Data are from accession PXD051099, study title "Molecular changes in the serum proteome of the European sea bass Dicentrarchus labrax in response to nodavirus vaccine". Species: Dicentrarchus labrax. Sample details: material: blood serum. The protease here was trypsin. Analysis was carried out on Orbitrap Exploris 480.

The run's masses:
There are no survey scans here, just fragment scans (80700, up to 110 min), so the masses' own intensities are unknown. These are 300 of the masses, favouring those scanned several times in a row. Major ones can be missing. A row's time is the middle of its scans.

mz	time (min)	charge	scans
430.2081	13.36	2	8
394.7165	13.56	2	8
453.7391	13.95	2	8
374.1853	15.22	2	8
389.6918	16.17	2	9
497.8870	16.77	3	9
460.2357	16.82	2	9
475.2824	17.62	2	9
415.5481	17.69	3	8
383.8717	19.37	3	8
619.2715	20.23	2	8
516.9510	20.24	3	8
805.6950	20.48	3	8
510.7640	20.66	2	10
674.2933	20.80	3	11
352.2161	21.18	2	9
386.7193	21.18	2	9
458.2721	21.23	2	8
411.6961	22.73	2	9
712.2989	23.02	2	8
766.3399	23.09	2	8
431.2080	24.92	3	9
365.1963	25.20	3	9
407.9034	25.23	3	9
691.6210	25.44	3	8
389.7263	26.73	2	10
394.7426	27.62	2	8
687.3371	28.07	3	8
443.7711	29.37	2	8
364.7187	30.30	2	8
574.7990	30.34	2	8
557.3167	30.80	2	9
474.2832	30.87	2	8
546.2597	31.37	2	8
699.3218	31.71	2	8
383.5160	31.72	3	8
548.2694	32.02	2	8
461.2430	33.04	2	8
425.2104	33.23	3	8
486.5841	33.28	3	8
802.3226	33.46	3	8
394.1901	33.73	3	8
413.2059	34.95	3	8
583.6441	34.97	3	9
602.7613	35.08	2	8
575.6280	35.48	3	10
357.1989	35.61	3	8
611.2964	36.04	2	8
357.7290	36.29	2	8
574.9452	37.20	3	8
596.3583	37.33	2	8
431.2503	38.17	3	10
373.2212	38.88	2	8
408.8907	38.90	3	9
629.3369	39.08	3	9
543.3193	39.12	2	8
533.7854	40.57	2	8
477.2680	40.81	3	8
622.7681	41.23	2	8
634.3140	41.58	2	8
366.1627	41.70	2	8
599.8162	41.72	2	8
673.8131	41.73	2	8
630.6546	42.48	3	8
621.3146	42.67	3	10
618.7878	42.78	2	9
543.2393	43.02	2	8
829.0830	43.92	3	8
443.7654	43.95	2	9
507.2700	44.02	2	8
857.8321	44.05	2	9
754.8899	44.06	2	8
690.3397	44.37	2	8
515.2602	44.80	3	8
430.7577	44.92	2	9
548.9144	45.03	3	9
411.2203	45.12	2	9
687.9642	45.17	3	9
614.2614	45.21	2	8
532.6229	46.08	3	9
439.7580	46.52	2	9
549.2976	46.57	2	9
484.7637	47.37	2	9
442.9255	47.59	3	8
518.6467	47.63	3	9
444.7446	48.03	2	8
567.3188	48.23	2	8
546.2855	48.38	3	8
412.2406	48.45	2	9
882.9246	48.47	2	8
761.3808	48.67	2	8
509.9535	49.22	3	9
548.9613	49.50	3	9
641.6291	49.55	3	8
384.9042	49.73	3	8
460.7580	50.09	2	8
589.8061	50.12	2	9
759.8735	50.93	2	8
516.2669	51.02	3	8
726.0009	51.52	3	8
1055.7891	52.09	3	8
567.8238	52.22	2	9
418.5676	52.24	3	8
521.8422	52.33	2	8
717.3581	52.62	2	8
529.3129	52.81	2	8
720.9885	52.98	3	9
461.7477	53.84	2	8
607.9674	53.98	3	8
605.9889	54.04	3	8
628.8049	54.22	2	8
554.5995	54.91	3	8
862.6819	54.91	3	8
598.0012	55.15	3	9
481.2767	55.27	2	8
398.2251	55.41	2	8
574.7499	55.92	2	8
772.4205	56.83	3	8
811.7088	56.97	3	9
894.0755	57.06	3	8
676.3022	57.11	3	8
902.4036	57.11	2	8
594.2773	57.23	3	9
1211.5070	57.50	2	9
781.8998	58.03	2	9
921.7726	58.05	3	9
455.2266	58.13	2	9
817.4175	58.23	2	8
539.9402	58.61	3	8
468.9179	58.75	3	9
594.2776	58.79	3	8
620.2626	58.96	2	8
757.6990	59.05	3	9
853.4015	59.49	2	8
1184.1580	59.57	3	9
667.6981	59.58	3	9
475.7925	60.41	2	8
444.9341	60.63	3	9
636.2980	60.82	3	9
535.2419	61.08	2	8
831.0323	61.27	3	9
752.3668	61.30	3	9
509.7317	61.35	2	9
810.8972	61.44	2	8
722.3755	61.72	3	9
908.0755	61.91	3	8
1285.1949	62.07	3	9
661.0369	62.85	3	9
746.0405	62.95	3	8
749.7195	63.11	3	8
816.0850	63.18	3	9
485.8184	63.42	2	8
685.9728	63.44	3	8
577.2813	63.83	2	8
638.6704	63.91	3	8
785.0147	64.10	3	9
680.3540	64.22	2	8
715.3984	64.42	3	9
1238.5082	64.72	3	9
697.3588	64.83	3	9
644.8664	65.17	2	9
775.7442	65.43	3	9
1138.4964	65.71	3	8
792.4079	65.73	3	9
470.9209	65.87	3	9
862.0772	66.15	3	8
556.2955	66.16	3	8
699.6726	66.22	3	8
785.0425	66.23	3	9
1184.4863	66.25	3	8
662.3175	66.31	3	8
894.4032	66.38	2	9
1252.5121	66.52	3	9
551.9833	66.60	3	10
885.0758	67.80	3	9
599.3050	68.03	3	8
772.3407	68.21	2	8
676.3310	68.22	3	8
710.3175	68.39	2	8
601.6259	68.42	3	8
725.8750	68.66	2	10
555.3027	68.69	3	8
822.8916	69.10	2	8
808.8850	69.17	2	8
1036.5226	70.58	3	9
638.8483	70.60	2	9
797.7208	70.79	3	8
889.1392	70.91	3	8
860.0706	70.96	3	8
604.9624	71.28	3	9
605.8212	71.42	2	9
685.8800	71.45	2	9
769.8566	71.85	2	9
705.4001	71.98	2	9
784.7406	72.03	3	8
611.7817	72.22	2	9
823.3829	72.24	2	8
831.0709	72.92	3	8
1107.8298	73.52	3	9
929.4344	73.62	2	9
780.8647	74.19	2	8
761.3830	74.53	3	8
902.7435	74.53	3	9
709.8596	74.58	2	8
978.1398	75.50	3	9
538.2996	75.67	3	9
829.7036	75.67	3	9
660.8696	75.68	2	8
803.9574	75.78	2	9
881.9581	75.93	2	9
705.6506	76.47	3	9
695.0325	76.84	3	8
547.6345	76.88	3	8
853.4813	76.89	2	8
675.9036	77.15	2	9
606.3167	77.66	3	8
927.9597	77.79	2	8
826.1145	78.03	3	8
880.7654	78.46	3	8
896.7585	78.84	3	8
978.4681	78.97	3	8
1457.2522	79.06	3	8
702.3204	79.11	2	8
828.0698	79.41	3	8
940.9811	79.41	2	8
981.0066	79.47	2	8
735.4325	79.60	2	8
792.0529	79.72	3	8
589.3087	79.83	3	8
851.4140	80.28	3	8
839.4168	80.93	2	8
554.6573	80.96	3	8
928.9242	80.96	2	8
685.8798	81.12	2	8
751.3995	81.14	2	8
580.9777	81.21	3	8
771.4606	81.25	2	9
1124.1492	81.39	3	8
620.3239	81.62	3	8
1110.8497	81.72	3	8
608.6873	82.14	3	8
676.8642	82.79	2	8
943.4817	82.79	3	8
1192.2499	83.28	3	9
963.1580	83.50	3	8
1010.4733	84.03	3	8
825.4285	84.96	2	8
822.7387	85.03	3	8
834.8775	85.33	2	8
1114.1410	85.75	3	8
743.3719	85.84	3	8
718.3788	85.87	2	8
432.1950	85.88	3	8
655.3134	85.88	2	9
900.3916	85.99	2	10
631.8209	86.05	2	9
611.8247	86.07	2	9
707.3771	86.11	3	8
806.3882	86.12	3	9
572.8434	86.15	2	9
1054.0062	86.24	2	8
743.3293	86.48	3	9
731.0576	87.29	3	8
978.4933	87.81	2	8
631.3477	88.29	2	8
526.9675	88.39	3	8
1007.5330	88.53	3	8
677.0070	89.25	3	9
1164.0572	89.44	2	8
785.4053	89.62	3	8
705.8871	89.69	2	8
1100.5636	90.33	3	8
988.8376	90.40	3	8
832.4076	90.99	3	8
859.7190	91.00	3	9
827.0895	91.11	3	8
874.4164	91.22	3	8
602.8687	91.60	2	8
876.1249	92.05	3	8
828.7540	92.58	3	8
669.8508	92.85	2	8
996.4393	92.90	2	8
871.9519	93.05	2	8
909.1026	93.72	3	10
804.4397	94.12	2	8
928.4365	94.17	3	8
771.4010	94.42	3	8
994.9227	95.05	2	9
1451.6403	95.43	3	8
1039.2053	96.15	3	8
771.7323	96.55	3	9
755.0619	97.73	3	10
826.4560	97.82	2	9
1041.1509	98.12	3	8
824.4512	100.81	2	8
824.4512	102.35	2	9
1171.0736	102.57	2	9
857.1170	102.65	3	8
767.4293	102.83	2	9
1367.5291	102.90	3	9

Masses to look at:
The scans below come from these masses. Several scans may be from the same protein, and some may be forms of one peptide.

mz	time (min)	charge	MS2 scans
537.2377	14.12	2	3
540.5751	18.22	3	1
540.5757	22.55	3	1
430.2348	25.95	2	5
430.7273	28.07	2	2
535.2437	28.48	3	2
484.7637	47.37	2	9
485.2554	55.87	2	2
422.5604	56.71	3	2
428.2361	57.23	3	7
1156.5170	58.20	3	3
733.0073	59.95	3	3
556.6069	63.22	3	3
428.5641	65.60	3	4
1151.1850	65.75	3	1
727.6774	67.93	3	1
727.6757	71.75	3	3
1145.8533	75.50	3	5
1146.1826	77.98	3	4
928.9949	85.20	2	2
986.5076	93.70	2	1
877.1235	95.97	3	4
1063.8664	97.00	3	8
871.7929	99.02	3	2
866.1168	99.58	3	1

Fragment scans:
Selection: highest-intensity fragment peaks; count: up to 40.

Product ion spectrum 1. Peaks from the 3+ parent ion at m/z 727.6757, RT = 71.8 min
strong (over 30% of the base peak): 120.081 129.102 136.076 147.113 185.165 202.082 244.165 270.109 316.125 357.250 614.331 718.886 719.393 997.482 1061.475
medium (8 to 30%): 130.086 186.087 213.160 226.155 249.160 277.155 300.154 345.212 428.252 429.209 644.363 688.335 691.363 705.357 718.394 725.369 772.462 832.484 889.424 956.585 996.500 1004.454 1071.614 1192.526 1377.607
Assignments:
mz,ion
147.113,y1 +K
357.250,y3 +PL
614.331,y5 +PC[Carbamidomethyl]
889.424,y7 +M[Oxidation]Q
1004.454,y8 +D
1061.475,y9 +G
1192.526,y10 +M
1377.607,y12 +AN
202.082,b2 +SN
316.125,b3 +N
429.209,b4 +L
705.357,b6 +YL
129.102,y1-H2O
130.086,y1-NH3
725.369,y6-NH3
997.482,y9-CH4SO
688.335,b6-NH3
185.165,int LV-CO
186.087,int AN
213.160,int LV
249.160,int LY-CO
277.155,int LY
136.076,imm. Y
Plausible peptides: {"SNNLYLVANMGDM[Oxidation]QPC[Carbamidomethyl]PLK": "near certain"}

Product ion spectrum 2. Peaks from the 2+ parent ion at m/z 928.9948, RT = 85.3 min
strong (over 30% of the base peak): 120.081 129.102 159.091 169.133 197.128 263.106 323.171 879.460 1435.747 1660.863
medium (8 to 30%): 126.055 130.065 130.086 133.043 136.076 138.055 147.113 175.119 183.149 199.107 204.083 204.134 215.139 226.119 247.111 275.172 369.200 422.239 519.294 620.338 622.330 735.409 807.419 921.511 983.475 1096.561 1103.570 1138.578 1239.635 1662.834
Assignments:
mz,ion
147.113,y1 +K
204.134,y2 +G
275.172,y3 +A
620.338,y6 +TPF
983.475,y9 +TFD
1096.561,y10 +I
1660.863,y15
879.460,y16(2+) +P
197.128,b2 +VP
422.239,b4 +PQ
519.294,b5 +P
1435.747,b13
129.102,y1-H2O
130.086,y1-NH3
169.133,a2
199.107,int TP
215.139,int IT
226.119,int PQ
323.171,int PPQ
120.081,imm. F
Plausible peptides: {"VPPQPEIITFDTPFAGK": "near certain"}

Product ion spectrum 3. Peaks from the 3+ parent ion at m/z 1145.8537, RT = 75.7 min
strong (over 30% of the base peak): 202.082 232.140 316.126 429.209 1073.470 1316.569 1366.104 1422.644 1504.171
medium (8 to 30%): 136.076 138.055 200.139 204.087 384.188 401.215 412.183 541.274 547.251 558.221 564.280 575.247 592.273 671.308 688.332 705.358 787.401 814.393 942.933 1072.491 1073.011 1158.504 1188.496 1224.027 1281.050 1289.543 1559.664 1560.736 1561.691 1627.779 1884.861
Compared with scan 1, this peptide measures about 1254.53 Da heavier. The peaks in common include scan 1's b2, b3, b4 and b6.
Assignments:
mz,ion
232.140,y2 +GR
541.274,y5 +PPD
1073.470,y10
1188.496,y11 +D
1289.543,y12 +T
1627.779,y15 +PLK
814.393,y15(2+)
1884.861,y17 +PC[Carbamidomethyl]
942.933,y17(2+)
1072.491,y19(2+) +MQ
1158.504,y21(2+) +GD
1224.027,y22(2+) +M
1281.050,y23(2+) +N
1316.569,y24(2+) +A
1366.104,y25(2+) +V
1422.644,y26(2+) +L
1504.171,y27(2+) +Y
202.082,b2 +SN
316.126,b3 +N
429.209,b4 +L
592.273,b5 +Y
705.358,b6 +L
412.183,b4-NH3
575.247,b5-NH3
688.332,b6-NH3
787.401,b7-NH3
401.215,a4
564.280,a5
136.076,imm. Y
Plausible peptides: {"SNNLYLVANMGDMQPC[Carbamidomethyl]PLKTDPTSSC[Carbamidomethyl]PPDGR": "near certain"}

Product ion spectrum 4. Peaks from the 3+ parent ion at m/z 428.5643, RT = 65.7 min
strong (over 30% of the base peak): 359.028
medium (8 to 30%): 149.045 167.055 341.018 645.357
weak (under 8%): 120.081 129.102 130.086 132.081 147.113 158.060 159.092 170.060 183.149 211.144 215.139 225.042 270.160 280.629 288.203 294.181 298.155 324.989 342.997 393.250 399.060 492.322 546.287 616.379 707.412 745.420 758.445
Assignments:
mz,ion
147.113,y1 +K
294.181,y2 +F
393.250,y3 +V
492.322,y4 +V
707.412,y6 +TN
129.102,y1-H2O
130.086,y1-NH3
298.155,b2-NH3
280.629,b4-NH3(2+)
120.081,imm. F
159.092,imm. W
Plausible peptides: {"WKFN[Deamidated]TNVVFK": "likely", "WKFNTN[Deamidated]VVFK": "long shot"}

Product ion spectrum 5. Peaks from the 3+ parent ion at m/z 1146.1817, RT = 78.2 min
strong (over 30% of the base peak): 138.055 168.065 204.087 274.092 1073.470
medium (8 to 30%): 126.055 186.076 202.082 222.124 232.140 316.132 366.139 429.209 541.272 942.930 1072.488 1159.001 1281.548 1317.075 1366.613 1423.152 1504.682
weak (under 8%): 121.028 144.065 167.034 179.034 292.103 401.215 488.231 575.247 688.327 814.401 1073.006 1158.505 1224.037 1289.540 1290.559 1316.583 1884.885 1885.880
Relative to scan 3, this peptide measures about 0.98 Da heavier. Shared peaks include scan 3's y10, y12, y15(2+), y17, y17(2+), y19(2+), y21(2+) and y22(2+). Shifted by that mass, divided by the ion's charge: that scan's y23(2+) to 1281.548, y24(2+) to 1317.075, y25(2+) to 1366.613, y26(2+) to 1423.152, y27(2+) to 1504.682.
Assignments:
mz,ion
232.140,y2 +GR
541.272,y5 +PPD
1073.470,y10
1289.540,y12 +TD
814.401,y15(2+) +PLK
1884.885,y17 +PC[Carbamidomethyl]
942.930,y17(2+)
1072.488,y19(2+) +MQ
1158.505,y21(2+) +GD
1224.037,y22(2+) +M
1281.548,y23(2+) +N[Deamidated]
1317.075,y24(2+) +A
1366.613,y25(2+) +V
1423.152,y26(2+) +L
1504.682,y27(2+) +Y
202.082,b2 +SN
316.132,b3 +N
429.209,b4 +L
575.247,b5-NH3
688.327,b6-NH3
1316.583,b24-NH3(2+)
401.215,a4
1159.001,y21(2+)+i
1885.880,y17+i
Plausible peptides: {"SNNLYLVAN[Deamidated]MGDMQPC[Carbamidomethyl]PLKTDPTSSC[Carbamidomethyl]PPDGR": "very likely"}

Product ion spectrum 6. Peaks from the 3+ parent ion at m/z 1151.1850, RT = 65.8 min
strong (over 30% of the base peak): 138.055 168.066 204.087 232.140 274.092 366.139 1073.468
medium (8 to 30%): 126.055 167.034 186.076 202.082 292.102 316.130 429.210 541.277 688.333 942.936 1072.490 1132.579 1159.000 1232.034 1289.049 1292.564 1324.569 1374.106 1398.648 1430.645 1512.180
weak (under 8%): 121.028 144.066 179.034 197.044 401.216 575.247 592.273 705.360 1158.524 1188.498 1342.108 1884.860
Against scan 3, this peptide measures about 15.99 Da heavier. Recurring here: that scan's y2, y5, y10, y11, y17, y17(2+), y19(2+) and y21(2+). Shifted by that mass, divided by the ion's charge: that scan's y22(2+) to 1232.034, y23(2+) to 1289.049, y24(2+) to 1324.569, y25(2+) to 1374.106, y26(2+) to 1430.645.
Assignments:
mz,ion
232.140,y2 +GR
541.277,y5 +PPD
1073.468,y10
1188.498,y11 +D
1884.860,y17
942.936,y17(2+)
1072.490,y19(2+) +MQ
1158.524,y21(2+) +GD
1232.034,y22(2+) +M[Oxidation]
1289.049,y23(2+) +N
1324.569,y24(2+) +A
1374.106,y25(2+) +V
1430.645,y26(2+) +L
1512.180,y27(2+) +Y
202.082,b2 +SN
316.130,b3 +N
429.210,b4 +L
592.273,b5 +Y
705.360,b6 +L
1292.564,y24-CH4SO(2+)
1342.108,y25-CH4SO(2+)
1398.648,y26-CH4SO(2+)
575.247,b5-NH3
688.333,b6-NH3
401.216,a4
Plausible peptides: {"SNNLYLVANM[Oxidation]GDMQPC[Carbamidomethyl]PLKTDPTSSC[Carbamidomethyl]PPDGR": "very likely"}

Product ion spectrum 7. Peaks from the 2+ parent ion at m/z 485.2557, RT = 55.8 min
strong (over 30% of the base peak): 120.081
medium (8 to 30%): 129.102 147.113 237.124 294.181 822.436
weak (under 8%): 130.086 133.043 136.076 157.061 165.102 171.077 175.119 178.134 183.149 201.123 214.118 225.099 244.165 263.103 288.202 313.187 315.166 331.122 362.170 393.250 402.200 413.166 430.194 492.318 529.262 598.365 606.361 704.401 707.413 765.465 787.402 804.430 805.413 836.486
Assignments:
mz,ion
147.113,y1 +K
294.181,y2 +F
393.250,y3 +V
492.318,y4 +V
606.361,y5 +N
707.413,y6 +T
822.436,y7 +N[Deamidated]
263.103,b2 +FN[Deamidated]
129.102,y1-H2O
130.086,y1-NH3
804.430,y7-H2O
805.413,y7-NH3
214.118,int NV
313.187,int NVV
315.166,int TNV
331.122,int N[Deamidated]TN
430.194,int N[Deamidated]TNV
120.081,imm. F
Plausible peptides: {"FN[Deamidated]TNVVFK": "near certain"}

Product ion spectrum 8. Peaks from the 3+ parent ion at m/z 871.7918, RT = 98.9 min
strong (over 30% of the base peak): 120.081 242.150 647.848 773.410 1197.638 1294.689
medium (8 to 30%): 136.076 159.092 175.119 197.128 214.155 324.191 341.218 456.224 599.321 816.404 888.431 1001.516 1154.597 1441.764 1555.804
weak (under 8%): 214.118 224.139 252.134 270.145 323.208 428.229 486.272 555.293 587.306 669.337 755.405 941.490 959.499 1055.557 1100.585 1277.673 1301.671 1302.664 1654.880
Assignments:
mz,ion
175.119,y1 +R
587.306,y4 +QFH
888.431,y7 +DSV
1001.516,y8 +L
1100.585,y9 +V
1197.638,y10 +P
599.321,y10(2+)
1294.689,y11 +P
647.848,y11(2+)
1441.764,y12 +F
1555.804,y13 +N
1654.880,y14 +V
242.150,b2 +QL
341.218,b3 +V
959.499,b8
1277.673,y11-NH3
224.139,b2-H2O
323.208,b3-H2O
324.191,b3-NH3
486.272,b4-H2O
755.405,b7-H2O
941.490,b8-H2O
1154.597,b10-H2O
1301.671,b11-H2O
214.155,a2
197.128,int PV
214.118,int VN
252.134,int PTA-H2O
270.145,int PTA
456.224,int PTAW
555.293,int PTAWV
669.337,int PTAWVN
120.081,imm. F
136.076,imm. Y
159.092,imm. W
1302.664,b11-H2O+i
Plausible peptides: {"QLVYPTAWVNFPPVLDSVQFHR": "near certain"}

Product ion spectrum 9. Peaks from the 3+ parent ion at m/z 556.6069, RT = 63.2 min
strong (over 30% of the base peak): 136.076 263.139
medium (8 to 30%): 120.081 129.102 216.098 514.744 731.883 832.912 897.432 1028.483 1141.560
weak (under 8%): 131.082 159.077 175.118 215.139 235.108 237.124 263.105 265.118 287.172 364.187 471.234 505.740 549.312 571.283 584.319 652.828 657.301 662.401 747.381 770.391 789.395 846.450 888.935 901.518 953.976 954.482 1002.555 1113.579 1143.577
Assignments:
mz,ion
263.139,y2 +PF
364.187,y3 +T
263.105,b2 +FD
657.301,b5 +KEH
770.391,b6 +I
1028.483,b10
514.744,b10(2+)
1141.560,b11 +I
571.283,b11(2+)
652.828,b12(2+) +Y
505.740,b10-H2O(2+)
235.108,a2
237.124,int YT-CO
265.118,int YT
120.081,imm. F
136.076,imm. Y
Plausible peptides: {"FDKEHIGGSGIYTPF": "near certain"}

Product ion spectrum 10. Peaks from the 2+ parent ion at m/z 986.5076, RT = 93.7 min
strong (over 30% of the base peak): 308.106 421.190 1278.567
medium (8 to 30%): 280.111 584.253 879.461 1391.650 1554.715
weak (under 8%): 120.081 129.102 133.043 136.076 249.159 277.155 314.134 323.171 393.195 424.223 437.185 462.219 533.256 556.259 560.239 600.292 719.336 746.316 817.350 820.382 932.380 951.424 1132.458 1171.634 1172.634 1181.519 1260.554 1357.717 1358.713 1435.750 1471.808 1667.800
Assignments:
mz,ion
1435.750,y13
879.461,y16(2+) +PPQ
129.102,y1-H2O
120.081,imm. F
Plausible peptides: {"DVPPQPEIITFDTPFAGK": "toss-up"}

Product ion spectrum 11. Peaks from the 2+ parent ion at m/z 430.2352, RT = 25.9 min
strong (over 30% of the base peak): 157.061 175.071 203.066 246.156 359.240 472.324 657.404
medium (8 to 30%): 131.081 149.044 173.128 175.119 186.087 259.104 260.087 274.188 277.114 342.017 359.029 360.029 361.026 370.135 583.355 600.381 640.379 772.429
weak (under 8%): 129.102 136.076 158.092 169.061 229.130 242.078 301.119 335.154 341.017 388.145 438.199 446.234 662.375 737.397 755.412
Assignments:
mz,ion
175.119,y1 +R
246.156,y2 +A
359.240,y3 +L
472.324,y4 +L
600.381,y5 +Q
657.404,y6 +G
772.429,y7 +D
203.066,b2 +SD
260.087,b3 +G
388.145,b4 +Q
158.092,y1-NH3
229.130,y2-NH3
583.355,y5-NH3
640.379,y6-NH3
242.078,b3-H2O
370.135,b4-H2O
175.071,a2
186.087,int GQ
Plausible peptides: {"SDGQLLAR": "near certain"}

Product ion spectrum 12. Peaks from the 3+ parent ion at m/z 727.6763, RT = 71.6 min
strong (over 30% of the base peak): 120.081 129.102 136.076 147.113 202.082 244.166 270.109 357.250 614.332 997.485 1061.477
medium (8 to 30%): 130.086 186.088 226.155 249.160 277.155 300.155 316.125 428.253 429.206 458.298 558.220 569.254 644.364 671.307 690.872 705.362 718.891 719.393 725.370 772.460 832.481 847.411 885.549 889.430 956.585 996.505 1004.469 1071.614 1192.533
Same precursor as scan 1 and at about the same time. Shared peaks include that scan's b3, b4, b6, y1, y3, y5, y7 and y9.
Assignments:
mz,ion
147.113,y1 +K
357.250,y3 +PL
614.332,y5 +PC[Carbamidomethyl]
889.430,y7 +M[Oxidation]Q
1061.477,y9 +GD
202.082,b2 +SN
316.125,b3 +N
429.206,b4 +L
705.362,b6 +YL
129.102,y1-H2O
130.086,y1-NH3
725.370,y6-NH3
997.485,y9-CH4SO
186.088,int AN
249.160,int LY-CO
277.155,int LY
136.076,imm. Y
Plausible peptides: {"SNNLYLVANMGDM[Oxidation]QPC[Carbamidomethyl]PLK": "near certain"}

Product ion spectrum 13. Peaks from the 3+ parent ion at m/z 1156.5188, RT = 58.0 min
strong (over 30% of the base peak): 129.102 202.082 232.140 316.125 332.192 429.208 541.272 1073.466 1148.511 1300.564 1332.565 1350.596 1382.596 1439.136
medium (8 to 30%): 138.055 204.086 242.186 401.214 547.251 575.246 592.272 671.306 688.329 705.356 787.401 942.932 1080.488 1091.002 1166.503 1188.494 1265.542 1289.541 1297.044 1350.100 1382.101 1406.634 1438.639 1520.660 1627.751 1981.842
Relative to scan 6, this peptide measures about 16.00 Da heavier. Recurring here: that scan's b4, b5, b6, y2, y5, y10, y11 and y17(2+). Moved by the same mass, divided by the ion's charge: that scan's y19(2+) to 1080.488, y21(2+) to 1166.503, y23(2+) to 1297.044, y24(2+) to 1332.565, y25(2+) to 1382.101.
Assignments:
mz,ion
232.140,y2 +GR
541.272,y5 +PPD
1073.466,y10
1188.494,y11 +D
1289.541,y12 +T
942.932,y17(2+)
1080.488,y19(2+) +M[Oxidation]Q
1166.503,y21(2+) +GD
1297.044,y23(2+) +NM[Oxidation]
1332.565,y24(2+) +A
1382.101,y25(2+) +V
1438.639,y26(2+) +L
202.082,b2 +SN
316.125,b3 +N
429.208,b4 +L
592.272,b5 +Y
705.356,b6 +L
1300.564,y24-CH4SO(2+)
1350.100,y25-CH4SO(2+)
1406.634,y26-CH4SO(2+)
575.246,b5-NH3
688.329,b6-NH3
787.401,b7-NH3
401.214,a4
242.186,int LK
1350.596,y25-CH4SO(2+)+i
1382.596,y25(2+)+i
1439.136,y26(2+)+i
Plausible peptides: {"SNNLYLVANM[Oxidation]GDM[Oxidation]QPC[Carbamidomethyl]PLKTDPTSSC[Carbamidomethyl]PPDGR": "near certain"}

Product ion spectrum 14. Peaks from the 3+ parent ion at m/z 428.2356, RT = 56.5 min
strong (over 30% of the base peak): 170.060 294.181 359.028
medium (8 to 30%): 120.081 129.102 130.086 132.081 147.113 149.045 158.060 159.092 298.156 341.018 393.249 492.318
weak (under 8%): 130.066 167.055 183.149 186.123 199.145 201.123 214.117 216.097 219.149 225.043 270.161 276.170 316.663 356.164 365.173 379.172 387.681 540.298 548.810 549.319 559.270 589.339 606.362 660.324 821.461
Relative to scan 7, the neutral mass is about 313.19 Da heavier. Recurring here: that scan's y1, y2, y3, y4 and y5.
Assignments:
mz,ion
147.113,y1 +K
294.181,y2 +F
393.249,y3 +V
492.318,y4 +V
606.362,y5 +N
548.810,y9(2+)
129.102,y1-H2O
130.086,y1-NH3
276.170,y2-H2O
589.339,y5-NH3
540.298,y9-NH3(2+)
298.156,b2-NH3
559.270,b4-NH3
387.681,b6-NH3(2+)
120.081,imm. F
159.092,imm. W
Plausible peptides: {"WKFNTNVVFK": "near certain"}

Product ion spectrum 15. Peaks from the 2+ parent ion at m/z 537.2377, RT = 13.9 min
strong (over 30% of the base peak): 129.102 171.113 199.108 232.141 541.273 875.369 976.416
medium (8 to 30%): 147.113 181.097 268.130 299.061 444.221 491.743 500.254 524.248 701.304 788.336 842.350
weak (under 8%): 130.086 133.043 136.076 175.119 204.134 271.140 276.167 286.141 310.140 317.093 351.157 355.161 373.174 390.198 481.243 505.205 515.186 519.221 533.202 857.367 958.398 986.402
Assignments:
mz,ion
175.119,y1 +R
232.141,y2 +G
444.221,y4 +PD
541.273,y5 +P
271.140,y5(2+)
701.304,y6 +C[Carbamidomethyl]
351.157,y6(2+)
788.336,y7 +S
875.369,y8 +S
976.416,y9 +T
199.108,b2 +PT
286.141,b3 +S
373.174,b4 +S
533.202,b5 +C[Carbamidomethyl]
524.248,y5-NH3
958.398,y9-H2O
181.097,b2-H2O
268.130,b3-H2O
355.161,b4-H2O
171.113,a2
505.205,a5
310.140,int PPD
133.043,imm. C(cam)
Plausible peptides: {"PTSSC[Carbamidomethyl]PPDGR": "near certain"}

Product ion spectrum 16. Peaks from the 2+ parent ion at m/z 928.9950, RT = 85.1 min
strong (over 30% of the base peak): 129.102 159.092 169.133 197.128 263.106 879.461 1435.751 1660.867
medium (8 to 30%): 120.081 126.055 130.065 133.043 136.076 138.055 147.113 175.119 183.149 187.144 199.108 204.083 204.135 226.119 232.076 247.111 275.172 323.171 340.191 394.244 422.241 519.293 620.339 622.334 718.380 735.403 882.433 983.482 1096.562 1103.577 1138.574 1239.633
Same precursor as scan 2 and at about the same time. Recurring here: scan 2's y1, y2, y3, y6, y9, y10, y15 and y16(2+).
Assignments:
mz,ion
147.113,y1 +K
204.135,y2 +G
275.172,y3 +A
620.339,y6 +TPF
882.433,y8 +FD
983.482,y9 +T
1096.562,y10 +I
718.380,y13(2+) +PEI
1660.867,y15 +PQ
879.461,y16(2+) +P
197.128,b2 +VP
422.241,b4 +PQ
519.293,b5 +P
1435.751,b13
129.102,y1-H2O
169.133,a2
394.244,a4
199.108,int TP
226.119,int PQ
323.171,int PPQ
120.081,imm. F
Plausible peptides: {"VPPQPEIITFDTPFAGK": "near certain"}

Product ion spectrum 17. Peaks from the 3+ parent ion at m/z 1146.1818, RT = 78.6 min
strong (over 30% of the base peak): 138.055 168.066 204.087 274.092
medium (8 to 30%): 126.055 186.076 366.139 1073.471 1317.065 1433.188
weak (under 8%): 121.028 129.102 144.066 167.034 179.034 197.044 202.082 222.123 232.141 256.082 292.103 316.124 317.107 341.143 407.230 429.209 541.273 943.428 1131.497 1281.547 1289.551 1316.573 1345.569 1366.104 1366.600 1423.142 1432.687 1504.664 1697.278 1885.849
Assignments: no assignments
Plausible peptides: not identified

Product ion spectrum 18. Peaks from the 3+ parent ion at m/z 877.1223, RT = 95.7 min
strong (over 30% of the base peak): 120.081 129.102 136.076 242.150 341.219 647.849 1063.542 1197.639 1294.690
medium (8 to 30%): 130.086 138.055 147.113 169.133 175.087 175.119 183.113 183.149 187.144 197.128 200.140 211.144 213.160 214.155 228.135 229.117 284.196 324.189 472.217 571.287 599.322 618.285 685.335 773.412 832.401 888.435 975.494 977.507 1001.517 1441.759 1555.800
Relative to scan 8, the neutral mass is about 15.99 Da heavier. Shared peaks include scan 8's y7, y8, y10, y10(2+), y11, y11(2+), y12 and y13. Moved by the same mass: that scan's b8 to 975.494.
Assignments:
mz,ion
175.119,y1 +R
888.435,y7
1001.517,y8 +L
1197.639,y10 +PV
599.322,y10(2+)
1294.690,y11 +P
647.849,y11(2+)
1441.759,y12 +F
1555.800,y13 +N
1063.542,y18(2+)
242.150,b2 +QL
341.219,b3 +V
773.412,b7
975.494,b8 +W[Oxidation]
324.189,b3-NH3
214.155,a2
169.133,int PV-CO
197.128,int PV
200.140,int VQ-CO
213.160,int LV
228.135,int VQ
229.117,int LD
472.217,int PTAW[Oxidation]
571.287,int PTAW[Oxidation]V
685.335,int PTAW[Oxidation]VN
120.081,imm. F
136.076,imm. Y
Plausible peptides: {"QLVYPTAW[Oxidation]VNFPPVLDSVQFHR": "likely", "QLVYP[Oxidation]TAWVNFPPVLDSVQFHR": "long shot"}

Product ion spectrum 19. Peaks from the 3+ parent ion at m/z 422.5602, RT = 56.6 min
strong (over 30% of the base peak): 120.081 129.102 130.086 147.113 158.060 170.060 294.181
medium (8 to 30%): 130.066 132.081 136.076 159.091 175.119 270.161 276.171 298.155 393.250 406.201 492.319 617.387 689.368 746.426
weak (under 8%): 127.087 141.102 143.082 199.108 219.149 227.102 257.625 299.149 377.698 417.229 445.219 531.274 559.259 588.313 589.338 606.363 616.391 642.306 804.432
Relative to scan 14, this peptide measures about 17.03 Da lighter. Recurring here: that scan's y1, y2, y3, y4 and y5.
Assignments:
mz,ion
147.113,y1 +K
294.181,y2 +F
393.250,y3 +V
492.319,y4 +V
606.363,y5 +N
804.432,y7 +N[Ammonia-loss]T
559.259,b4
129.102,y1-H2O
130.086,y1-NH3
276.171,y2-H2O
589.338,y5-NH3
298.155,b2-NH3
445.219,b3-NH3
642.306,b5-H2O
531.274,a4
120.081,imm. F
159.091,imm. W
Plausible peptides: {"WKFN[Ammonia-loss]TNVVFK": "likely"}

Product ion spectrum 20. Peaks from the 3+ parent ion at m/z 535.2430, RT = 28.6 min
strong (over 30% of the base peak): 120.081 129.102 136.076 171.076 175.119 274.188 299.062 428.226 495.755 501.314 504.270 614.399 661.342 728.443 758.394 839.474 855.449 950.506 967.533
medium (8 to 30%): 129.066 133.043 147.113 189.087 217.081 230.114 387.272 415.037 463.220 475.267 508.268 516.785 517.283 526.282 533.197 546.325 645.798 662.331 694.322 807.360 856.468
Assignments:
mz,ion
147.113,y1 +K
661.342,y5
758.394,y6 +P
855.449,y7 +P
428.226,y7(2+)
645.798,y11(2+)
694.322,y12(2+) +P
463.220,y12(3+)
217.081,b2 +TD
129.102,y1-H2O
189.087,a2
133.043,imm. C(cam)
Plausible peptides: {"TDPTSSC[Carbamidomethyl]PPDGRWK": "near certain"}

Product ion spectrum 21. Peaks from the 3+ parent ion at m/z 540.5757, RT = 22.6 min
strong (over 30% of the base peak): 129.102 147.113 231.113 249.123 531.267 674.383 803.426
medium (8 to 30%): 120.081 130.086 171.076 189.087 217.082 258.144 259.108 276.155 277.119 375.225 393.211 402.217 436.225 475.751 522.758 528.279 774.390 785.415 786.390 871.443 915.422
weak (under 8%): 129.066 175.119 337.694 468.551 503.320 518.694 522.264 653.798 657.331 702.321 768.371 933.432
Assignments:
mz,ion
147.113,y1 +K
774.390,y6
871.443,y7 +P
436.225,y7(2+)
653.798,y11(2+)
702.321,y12(2+) +P
468.551,y12(3+)
217.082,b2 +TD
129.102,y1-H2O
130.086,y1-NH3
189.087,a2
Plausible peptides: {"TDPTSSC[Carbamidomethyl]PPDGRW[Oxidation]K": "long shot"}

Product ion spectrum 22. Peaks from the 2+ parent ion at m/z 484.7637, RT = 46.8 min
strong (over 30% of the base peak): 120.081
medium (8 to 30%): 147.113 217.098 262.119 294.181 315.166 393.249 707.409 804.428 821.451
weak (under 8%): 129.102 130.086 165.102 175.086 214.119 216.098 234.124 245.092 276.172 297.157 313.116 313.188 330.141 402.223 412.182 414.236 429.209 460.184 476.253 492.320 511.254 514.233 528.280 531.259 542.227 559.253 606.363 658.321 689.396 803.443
Against scan 7, this peptide measures about 0.98 Da lighter. Recurring here: that scan's y1, y2, y3, y4, y5 and y6. Moved by the same mass: scan 7's b2 to 262.119, y7 to 821.451.
Assignments:
mz,ion
147.113,y1 +K
294.181,y2 +F
393.249,y3 +V
492.320,y4 +V
606.363,y5 +N
707.409,y6 +T
821.451,y7 +N
262.119,b2 +FN
129.102,y1-H2O
130.086,y1-NH3
276.172,y2-H2O
689.396,y6-H2O
803.443,y7-H2O
804.428,y7-NH3
402.223,y7-H2O(2+)
245.092,b2-NH3
460.184,b4-NH3
559.253,b5-NH3
658.321,b6-NH3
234.124,a2
476.253,parent-NH3(2+)
214.119,int NV
216.098,int NT
297.157,int TNV-H2O
313.188,int NVV
315.166,int TNV
330.141,int NTN
414.236,int TNVV
429.209,int NTNV
120.081,imm. F
Plausible peptides: {"FNTNVVFK": "near certain"}

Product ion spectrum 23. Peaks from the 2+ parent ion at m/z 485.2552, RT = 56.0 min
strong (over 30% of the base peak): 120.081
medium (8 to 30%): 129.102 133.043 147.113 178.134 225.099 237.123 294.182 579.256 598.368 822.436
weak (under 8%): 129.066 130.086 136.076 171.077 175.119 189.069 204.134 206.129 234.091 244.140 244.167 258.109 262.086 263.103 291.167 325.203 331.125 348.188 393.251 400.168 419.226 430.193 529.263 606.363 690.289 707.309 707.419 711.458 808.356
Same precursor as scan 7 and at about the same time. Recurring here: that scan's b2, y1, y2, y3, y5 and y7.
Assignments:
mz,ion
147.113,y1 +K
294.182,y2 +F
393.251,y3 +V
606.363,y5 +NV
822.436,y7 +N[Deamidated]T
263.103,b2 +FN[Deamidated]
129.102,y1-H2O
130.086,y1-NH3
331.125,int N[Deamidated]TN
430.193,int N[Deamidated]TNV
120.081,imm. F
Plausible peptides: {"FN[Deamidated]TNVVFK": "near certain"}

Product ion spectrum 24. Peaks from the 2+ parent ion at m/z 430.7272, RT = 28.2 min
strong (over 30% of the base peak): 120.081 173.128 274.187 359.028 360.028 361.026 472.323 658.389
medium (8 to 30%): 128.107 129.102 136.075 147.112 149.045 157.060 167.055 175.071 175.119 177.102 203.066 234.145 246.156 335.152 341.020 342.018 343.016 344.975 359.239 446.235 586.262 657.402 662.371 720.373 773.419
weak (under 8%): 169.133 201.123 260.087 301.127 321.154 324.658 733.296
Against scan 11, the neutral mass is about 0.98 Da heavier. The peaks in common include scan 11's b2, b3, y1, y2, y3 and y4. Moved by the same mass: scan 11's y6 to 658.389, y7 to 773.419.
Assignments:
mz,ion
175.119,y1 +R
246.156,y2 +A
359.239,y3 +L
472.323,y4 +L
658.389,y6 +GQ[Deamidated]
773.419,y7 +D
203.066,b2 +SD
260.087,b3 +G
175.071,a2
Plausible peptides: {"SDGQ[Deamidated]LLAR": "near certain"}

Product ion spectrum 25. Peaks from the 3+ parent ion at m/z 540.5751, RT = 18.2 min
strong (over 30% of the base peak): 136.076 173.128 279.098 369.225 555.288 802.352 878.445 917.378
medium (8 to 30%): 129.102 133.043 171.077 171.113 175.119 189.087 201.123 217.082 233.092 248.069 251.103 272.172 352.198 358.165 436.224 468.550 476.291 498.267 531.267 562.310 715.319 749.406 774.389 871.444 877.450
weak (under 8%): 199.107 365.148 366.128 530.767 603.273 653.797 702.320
Assignments:
mz,ion
562.310,y4
774.389,y6 +PD
871.444,y7 +P
436.224,y7(2+)
603.273,y10(2+) +SSC[Carbamidomethyl]
653.797,y11(2+) +T
702.320,y12(2+) +P
468.550,y12(3+)
217.082,b2 +TD
129.102,y1-H2O
189.087,a2
133.043,imm. C(cam)
Plausible peptides: {"TDPTSSC[Carbamidomethyl]PPDGRW[Oxidation]K": "toss-up"}

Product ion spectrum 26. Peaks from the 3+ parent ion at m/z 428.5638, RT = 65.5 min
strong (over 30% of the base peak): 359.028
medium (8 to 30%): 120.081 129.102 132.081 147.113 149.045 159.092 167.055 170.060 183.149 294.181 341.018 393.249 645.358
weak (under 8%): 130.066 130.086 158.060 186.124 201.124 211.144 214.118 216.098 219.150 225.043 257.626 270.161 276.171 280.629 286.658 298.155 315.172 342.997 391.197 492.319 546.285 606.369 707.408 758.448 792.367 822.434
Relative to scan 14, the neutral mass is about 0.98 Da heavier. The peaks in common include that scan's y1, y2, y3 and y4.
Assignments:
mz,ion
147.113,y1 +K
294.181,y2 +F
393.249,y3 +V
492.319,y4 +V
707.408,y6 +TN
822.434,y7 +N[Deamidated]
792.367,b6
129.102,y1-H2O
130.086,y1-NH3
276.171,y2-H2O
298.155,b2-NH3
280.629,b4-NH3(2+)
391.197,int KFN[Deamidated]
120.081,imm. F
159.092,imm. W
Plausible peptides: {"WKFN[Deamidated]TNVVFK": "very likely"}

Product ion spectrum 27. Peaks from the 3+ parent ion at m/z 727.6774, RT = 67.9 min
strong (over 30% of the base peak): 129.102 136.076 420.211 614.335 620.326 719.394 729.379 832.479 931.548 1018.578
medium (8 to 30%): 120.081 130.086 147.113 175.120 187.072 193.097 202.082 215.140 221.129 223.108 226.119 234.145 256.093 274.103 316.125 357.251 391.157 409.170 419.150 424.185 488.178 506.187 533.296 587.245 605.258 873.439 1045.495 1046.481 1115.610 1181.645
The same precursor as scan 12, but 4 min earlier. A modification may sit on another residue here, which would move the fragments between the two sites. The peaks in common include scan 12's b2, b3, y1, y3 and y5.
Assignments:
mz,ion
147.113,y1 +K
357.251,y3 +PL
614.335,y5 +PC[Carbamidomethyl]
873.439,y7 +MQ
1045.495,y9 +GD
202.082,b2 +SN
316.125,b3 +N
129.102,y1-H2O
130.086,y1-NH3
136.076,imm. Y
Plausible peptides: {"SNNLYLVANM[Oxidation]GDMQPC[Carbamidomethyl]PLK": "very likely"}
Apparently also in the isolation window: EGSYSVIVSIGESK, charge 2, m/z 727.87; its peaks: b2 187.072, y2 234.145, b3 274.103, y4 420.211, y5 533.296, y6 620.326, y7 719.394, y8 832.479, y9 931.548, y10 1018.578, y11 1181.645

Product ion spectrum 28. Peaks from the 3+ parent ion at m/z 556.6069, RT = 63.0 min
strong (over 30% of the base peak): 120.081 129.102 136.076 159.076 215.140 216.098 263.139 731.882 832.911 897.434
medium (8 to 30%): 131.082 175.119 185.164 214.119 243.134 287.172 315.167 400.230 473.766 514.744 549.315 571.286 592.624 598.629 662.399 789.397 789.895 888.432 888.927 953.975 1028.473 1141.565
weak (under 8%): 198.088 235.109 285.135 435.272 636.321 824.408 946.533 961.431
The same precursor as scan 9 and at about the same time. Shared peaks include that scan's b10, b10(2+), b11, b11(2+) and y2.
Assignments:
mz,ion
263.139,y2 +PF
1028.473,b10
514.744,b10(2+)
1141.565,b11 +I
571.286,b11(2+)
235.109,a2
315.167,int IGGS
120.081,imm. F
136.076,imm. Y
Plausible peptides: {"FDKEHIGGSGIYTPF": "toss-up"}

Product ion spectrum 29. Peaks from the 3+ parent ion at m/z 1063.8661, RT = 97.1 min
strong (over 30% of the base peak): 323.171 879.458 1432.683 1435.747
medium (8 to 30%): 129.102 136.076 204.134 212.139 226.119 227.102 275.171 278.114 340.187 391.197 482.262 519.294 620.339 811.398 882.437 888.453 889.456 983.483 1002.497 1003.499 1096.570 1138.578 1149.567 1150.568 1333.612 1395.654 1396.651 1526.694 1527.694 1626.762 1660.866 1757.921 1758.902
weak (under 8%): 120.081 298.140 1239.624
Compared with scan 16, the neutral mass is about 1332.60 Da heavier. The peaks in common include scan 16's y2, y3, y6, y8, y9, y10, y15 and y16(2+).
Assignments:
mz,ion
204.134,y2 +GK
275.171,y3 +A
519.294,y5 +PF
620.339,y6 +T
882.437,y8 +FD
983.483,y9 +T
1096.570,y10 +I
1435.747,y13 +PEI
1660.866,y15 +PQ
1757.921,y16 +P
879.458,y16(2+)
278.114,b2 +YN
391.197,b3 +L
811.398,b6 +YKE
1333.612,b10
1432.683,b11 +V
129.102,y1-H2O
226.119,int PQ
227.102,int EP
323.171,int PPQ
340.187,int PEI
120.081,imm. F
136.076,imm. Y
Plausible peptides: {"YNLYKEPYFDVPPQPEIITFDTPFAGK": "near certain"}

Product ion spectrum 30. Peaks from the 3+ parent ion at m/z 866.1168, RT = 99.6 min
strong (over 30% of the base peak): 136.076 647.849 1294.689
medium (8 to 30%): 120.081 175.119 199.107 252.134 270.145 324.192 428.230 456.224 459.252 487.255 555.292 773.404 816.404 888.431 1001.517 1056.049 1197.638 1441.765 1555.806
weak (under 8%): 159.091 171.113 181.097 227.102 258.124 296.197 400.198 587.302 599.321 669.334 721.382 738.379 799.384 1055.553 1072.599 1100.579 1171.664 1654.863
Relative to scan 8, this peptide measures about 17.02 Da lighter. Recurring here: scan 8's y9, y10, y10(2+), y11, y11(2+), y12, y13 and y14. Moved by the same mass: scan 8's b3 to 324.192.
Assignments:
mz,ion
175.119,y1 +R
587.302,y4 +QFH
773.404,y6 +SV
888.431,y7 +D
1001.517,y8 +L
1100.579,y9 +V
1197.638,y10 +P
599.321,y10(2+)
1294.689,y11 +P
647.849,y11(2+)
1441.765,y12 +F
721.382,y12(2+)
1555.806,y13 +N
1654.863,y14 +V
1055.553,y18(2+)
324.192,b3 +[Gln->pyro-Glu]-QLV
487.255,b4 +Y
738.379,b7-H2O
296.197,a3
171.113,int PT-CO
181.097,int PT-H2O
199.107,int PT
252.134,int PTA-H2O
258.124,int AW
270.145,int PTA
400.198,int WVN
456.224,int PTAW
555.292,int PTAWV
669.334,int PTAWVN
120.081,imm. F
136.076,imm. Y
159.091,imm. W
1056.049,y18(2+)+i
Plausible peptides: {"[Gln->pyro-Glu]-QLVYPTAWVNFPPVLDSVQFHR": "near certain"}

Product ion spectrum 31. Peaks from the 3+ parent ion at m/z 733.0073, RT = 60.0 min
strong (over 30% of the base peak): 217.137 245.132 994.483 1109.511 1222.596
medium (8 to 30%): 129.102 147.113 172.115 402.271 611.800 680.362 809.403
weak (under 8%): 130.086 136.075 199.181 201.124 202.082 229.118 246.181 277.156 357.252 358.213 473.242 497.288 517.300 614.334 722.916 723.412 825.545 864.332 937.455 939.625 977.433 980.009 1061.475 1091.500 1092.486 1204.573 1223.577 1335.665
Against scan 27, this peptide measures about 15.99 Da heavier. The peaks in common include scan 27's b2, y1, y3 and y5. Moved by the same mass: scan 27's y9 to 1061.475.
Assignments:
mz,ion
147.113,y1 +K
357.252,y3 +PL
614.334,y5 +PC[Carbamidomethyl]
1061.475,y9
202.082,b2 +SN
129.102,y1-H2O
130.086,y1-NH3
136.075,imm. Y
Plausible peptides: {"SNNLYLVANM[Oxidation]GDM[Oxidation]QPC[Carbamidomethyl]PLK": "very likely"}
Apparently also in the isolation window: MLIDGQEYDGVVK, charge 2, m/z 733.86; its peaks: b2 245.132, y2 246.181, y4 402.271, b4 473.242, y5 517.300, y6 680.362, y7 809.403, y9 994.483, y10 1109.511, y11 1222.596

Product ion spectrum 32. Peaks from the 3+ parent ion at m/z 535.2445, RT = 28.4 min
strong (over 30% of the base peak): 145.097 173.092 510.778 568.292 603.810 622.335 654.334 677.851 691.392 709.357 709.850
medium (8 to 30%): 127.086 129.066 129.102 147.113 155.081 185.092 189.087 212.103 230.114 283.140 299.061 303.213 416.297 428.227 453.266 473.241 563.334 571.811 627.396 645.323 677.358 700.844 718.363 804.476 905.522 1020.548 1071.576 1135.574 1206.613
Assignments:
mz,ion
147.113,y1 +K
428.227,y7(2+)
129.102,y1-H2O
189.087,a2
Plausible peptides: {"TDPTSSC[Carbamidomethyl]PPDGRWK": "toss-up"}

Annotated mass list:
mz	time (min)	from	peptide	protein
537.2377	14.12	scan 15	PTSSC[Carbamidomethyl]PPDGR	Biotinidase (A0A8C4ELY3)
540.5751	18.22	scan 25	TDPTSSC[Carbamidomethyl]PPDGRW[Oxidation]K (only a guess)	Biotinidase (A0A8C4ELY3), if the peptide is right
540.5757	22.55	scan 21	TDPTSSC[Carbamidomethyl]PPDGRW[Oxidation]K (only a guess)	Biotinidase (A0A8C4ELY3), if the peptide is right
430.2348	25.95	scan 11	SDGQLLAR	Biotinidase (A0A8C4ELY3)
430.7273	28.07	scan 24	SDGQ[Deamidated]LLAR	Biotinidase (A0A8C4ELY3)
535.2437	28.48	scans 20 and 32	TDPTSSC[Carbamidomethyl]PPDGRWK	Biotinidase (A0A8C4ELY3)
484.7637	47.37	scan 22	FNTNVVFK	Biotinidase (A0A8C4ELY3)
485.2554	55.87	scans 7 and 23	FN[Deamidated]TNVVFK	Biotinidase (A0A8C4ELY3)
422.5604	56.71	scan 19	WKFN[Ammonia-loss]TNVVFK (uncertain)	Biotinidase (A0A8C4ELY3), if the peptide is right
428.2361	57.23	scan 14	WKFNTNVVFK	Biotinidase (A0A8C4ELY3)
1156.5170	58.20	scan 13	SNNLYLVANM[Oxidation]GDM[Oxidation]QPC[Carbamidomethyl]PLKTDPTSSC[Carbamidomethyl]PPDGR	Biotinidase (A0A8C4ELY3)
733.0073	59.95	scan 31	SNNLYLVANM[Oxidation]GDM[Oxidation]QPC[Carbamidomethyl]PLK	Biotinidase (A0A8C4ELY3)
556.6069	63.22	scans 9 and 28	FDKEHIGGSGIYTPF	Biotinidase (A0A8C4ELY3)
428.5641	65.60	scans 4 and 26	WKFN[Deamidated]TNVVFK	Biotinidase (A0A8C4ELY3)
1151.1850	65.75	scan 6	SNNLYLVANM[Oxidation]GDMQPC[Carbamidomethyl]PLKTDPTSSC[Carbamidomethyl]PPDGR	Biotinidase (A0A8C4ELY3)
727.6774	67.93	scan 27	SNNLYLVANM[Oxidation]GDMQPC[Carbamidomethyl]PLK	Biotinidase (A0A8C4ELY3)
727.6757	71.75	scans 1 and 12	SNNLYLVANMGDM[Oxidation]QPC[Carbamidomethyl]PLK	Biotinidase (A0A8C4ELY3)
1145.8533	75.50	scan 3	SNNLYLVANMGDMQPC[Carbamidomethyl]PLKTDPTSSC[Carbamidomethyl]PPDGR	Biotinidase (A0A8C4ELY3)
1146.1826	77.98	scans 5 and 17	SNNLYLVAN[Deamidated]MGDMQPC[Carbamidomethyl]PLKTDPTSSC[Carbamidomethyl]PPDGR	Biotinidase (A0A8C4ELY3)
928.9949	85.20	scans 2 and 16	VPPQPEIITFDTPFAGK	Biotinidase (A0A8C4ELY3)
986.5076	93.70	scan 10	DVPPQPEIITFDTPFAGK (uncertain)	Biotinidase (A0A8C4ELY3), if the peptide is right
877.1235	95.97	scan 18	QLVYPTAW[Oxidation]VNFPPVLDSVQFHR (uncertain)	Biotinidase (A0A8C4ELY3), if the peptide is right
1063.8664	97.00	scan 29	YNLYKEPYFDVPPQPEIITFDTPFAGK	Biotinidase (A0A8C4ELY3)
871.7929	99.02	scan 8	QLVYPTAWVNFPPVLDSVQFHR	Biotinidase (A0A8C4ELY3)
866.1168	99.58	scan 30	[Gln->pyro-Glu]-QLVYPTAWVNFPPVLDSVQFHR	Biotinidase (A0A8C4ELY3)

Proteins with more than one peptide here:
- Scans 1, 2, 3, 4, 5, 6, 7, 8, 9, 11, 12, 13, 14, 15, 16, 20, 22, 23, 24, 26, 27, 29, 30 and 31: 11 peptides of Biotinidase (A0A8C4ELY3). These scans cover residues 153-201, 205-231, 256-277 and 294-308 of its 537 residues. Scans 10, 18, 19, 21, 25, 28 and 32 may belong here too.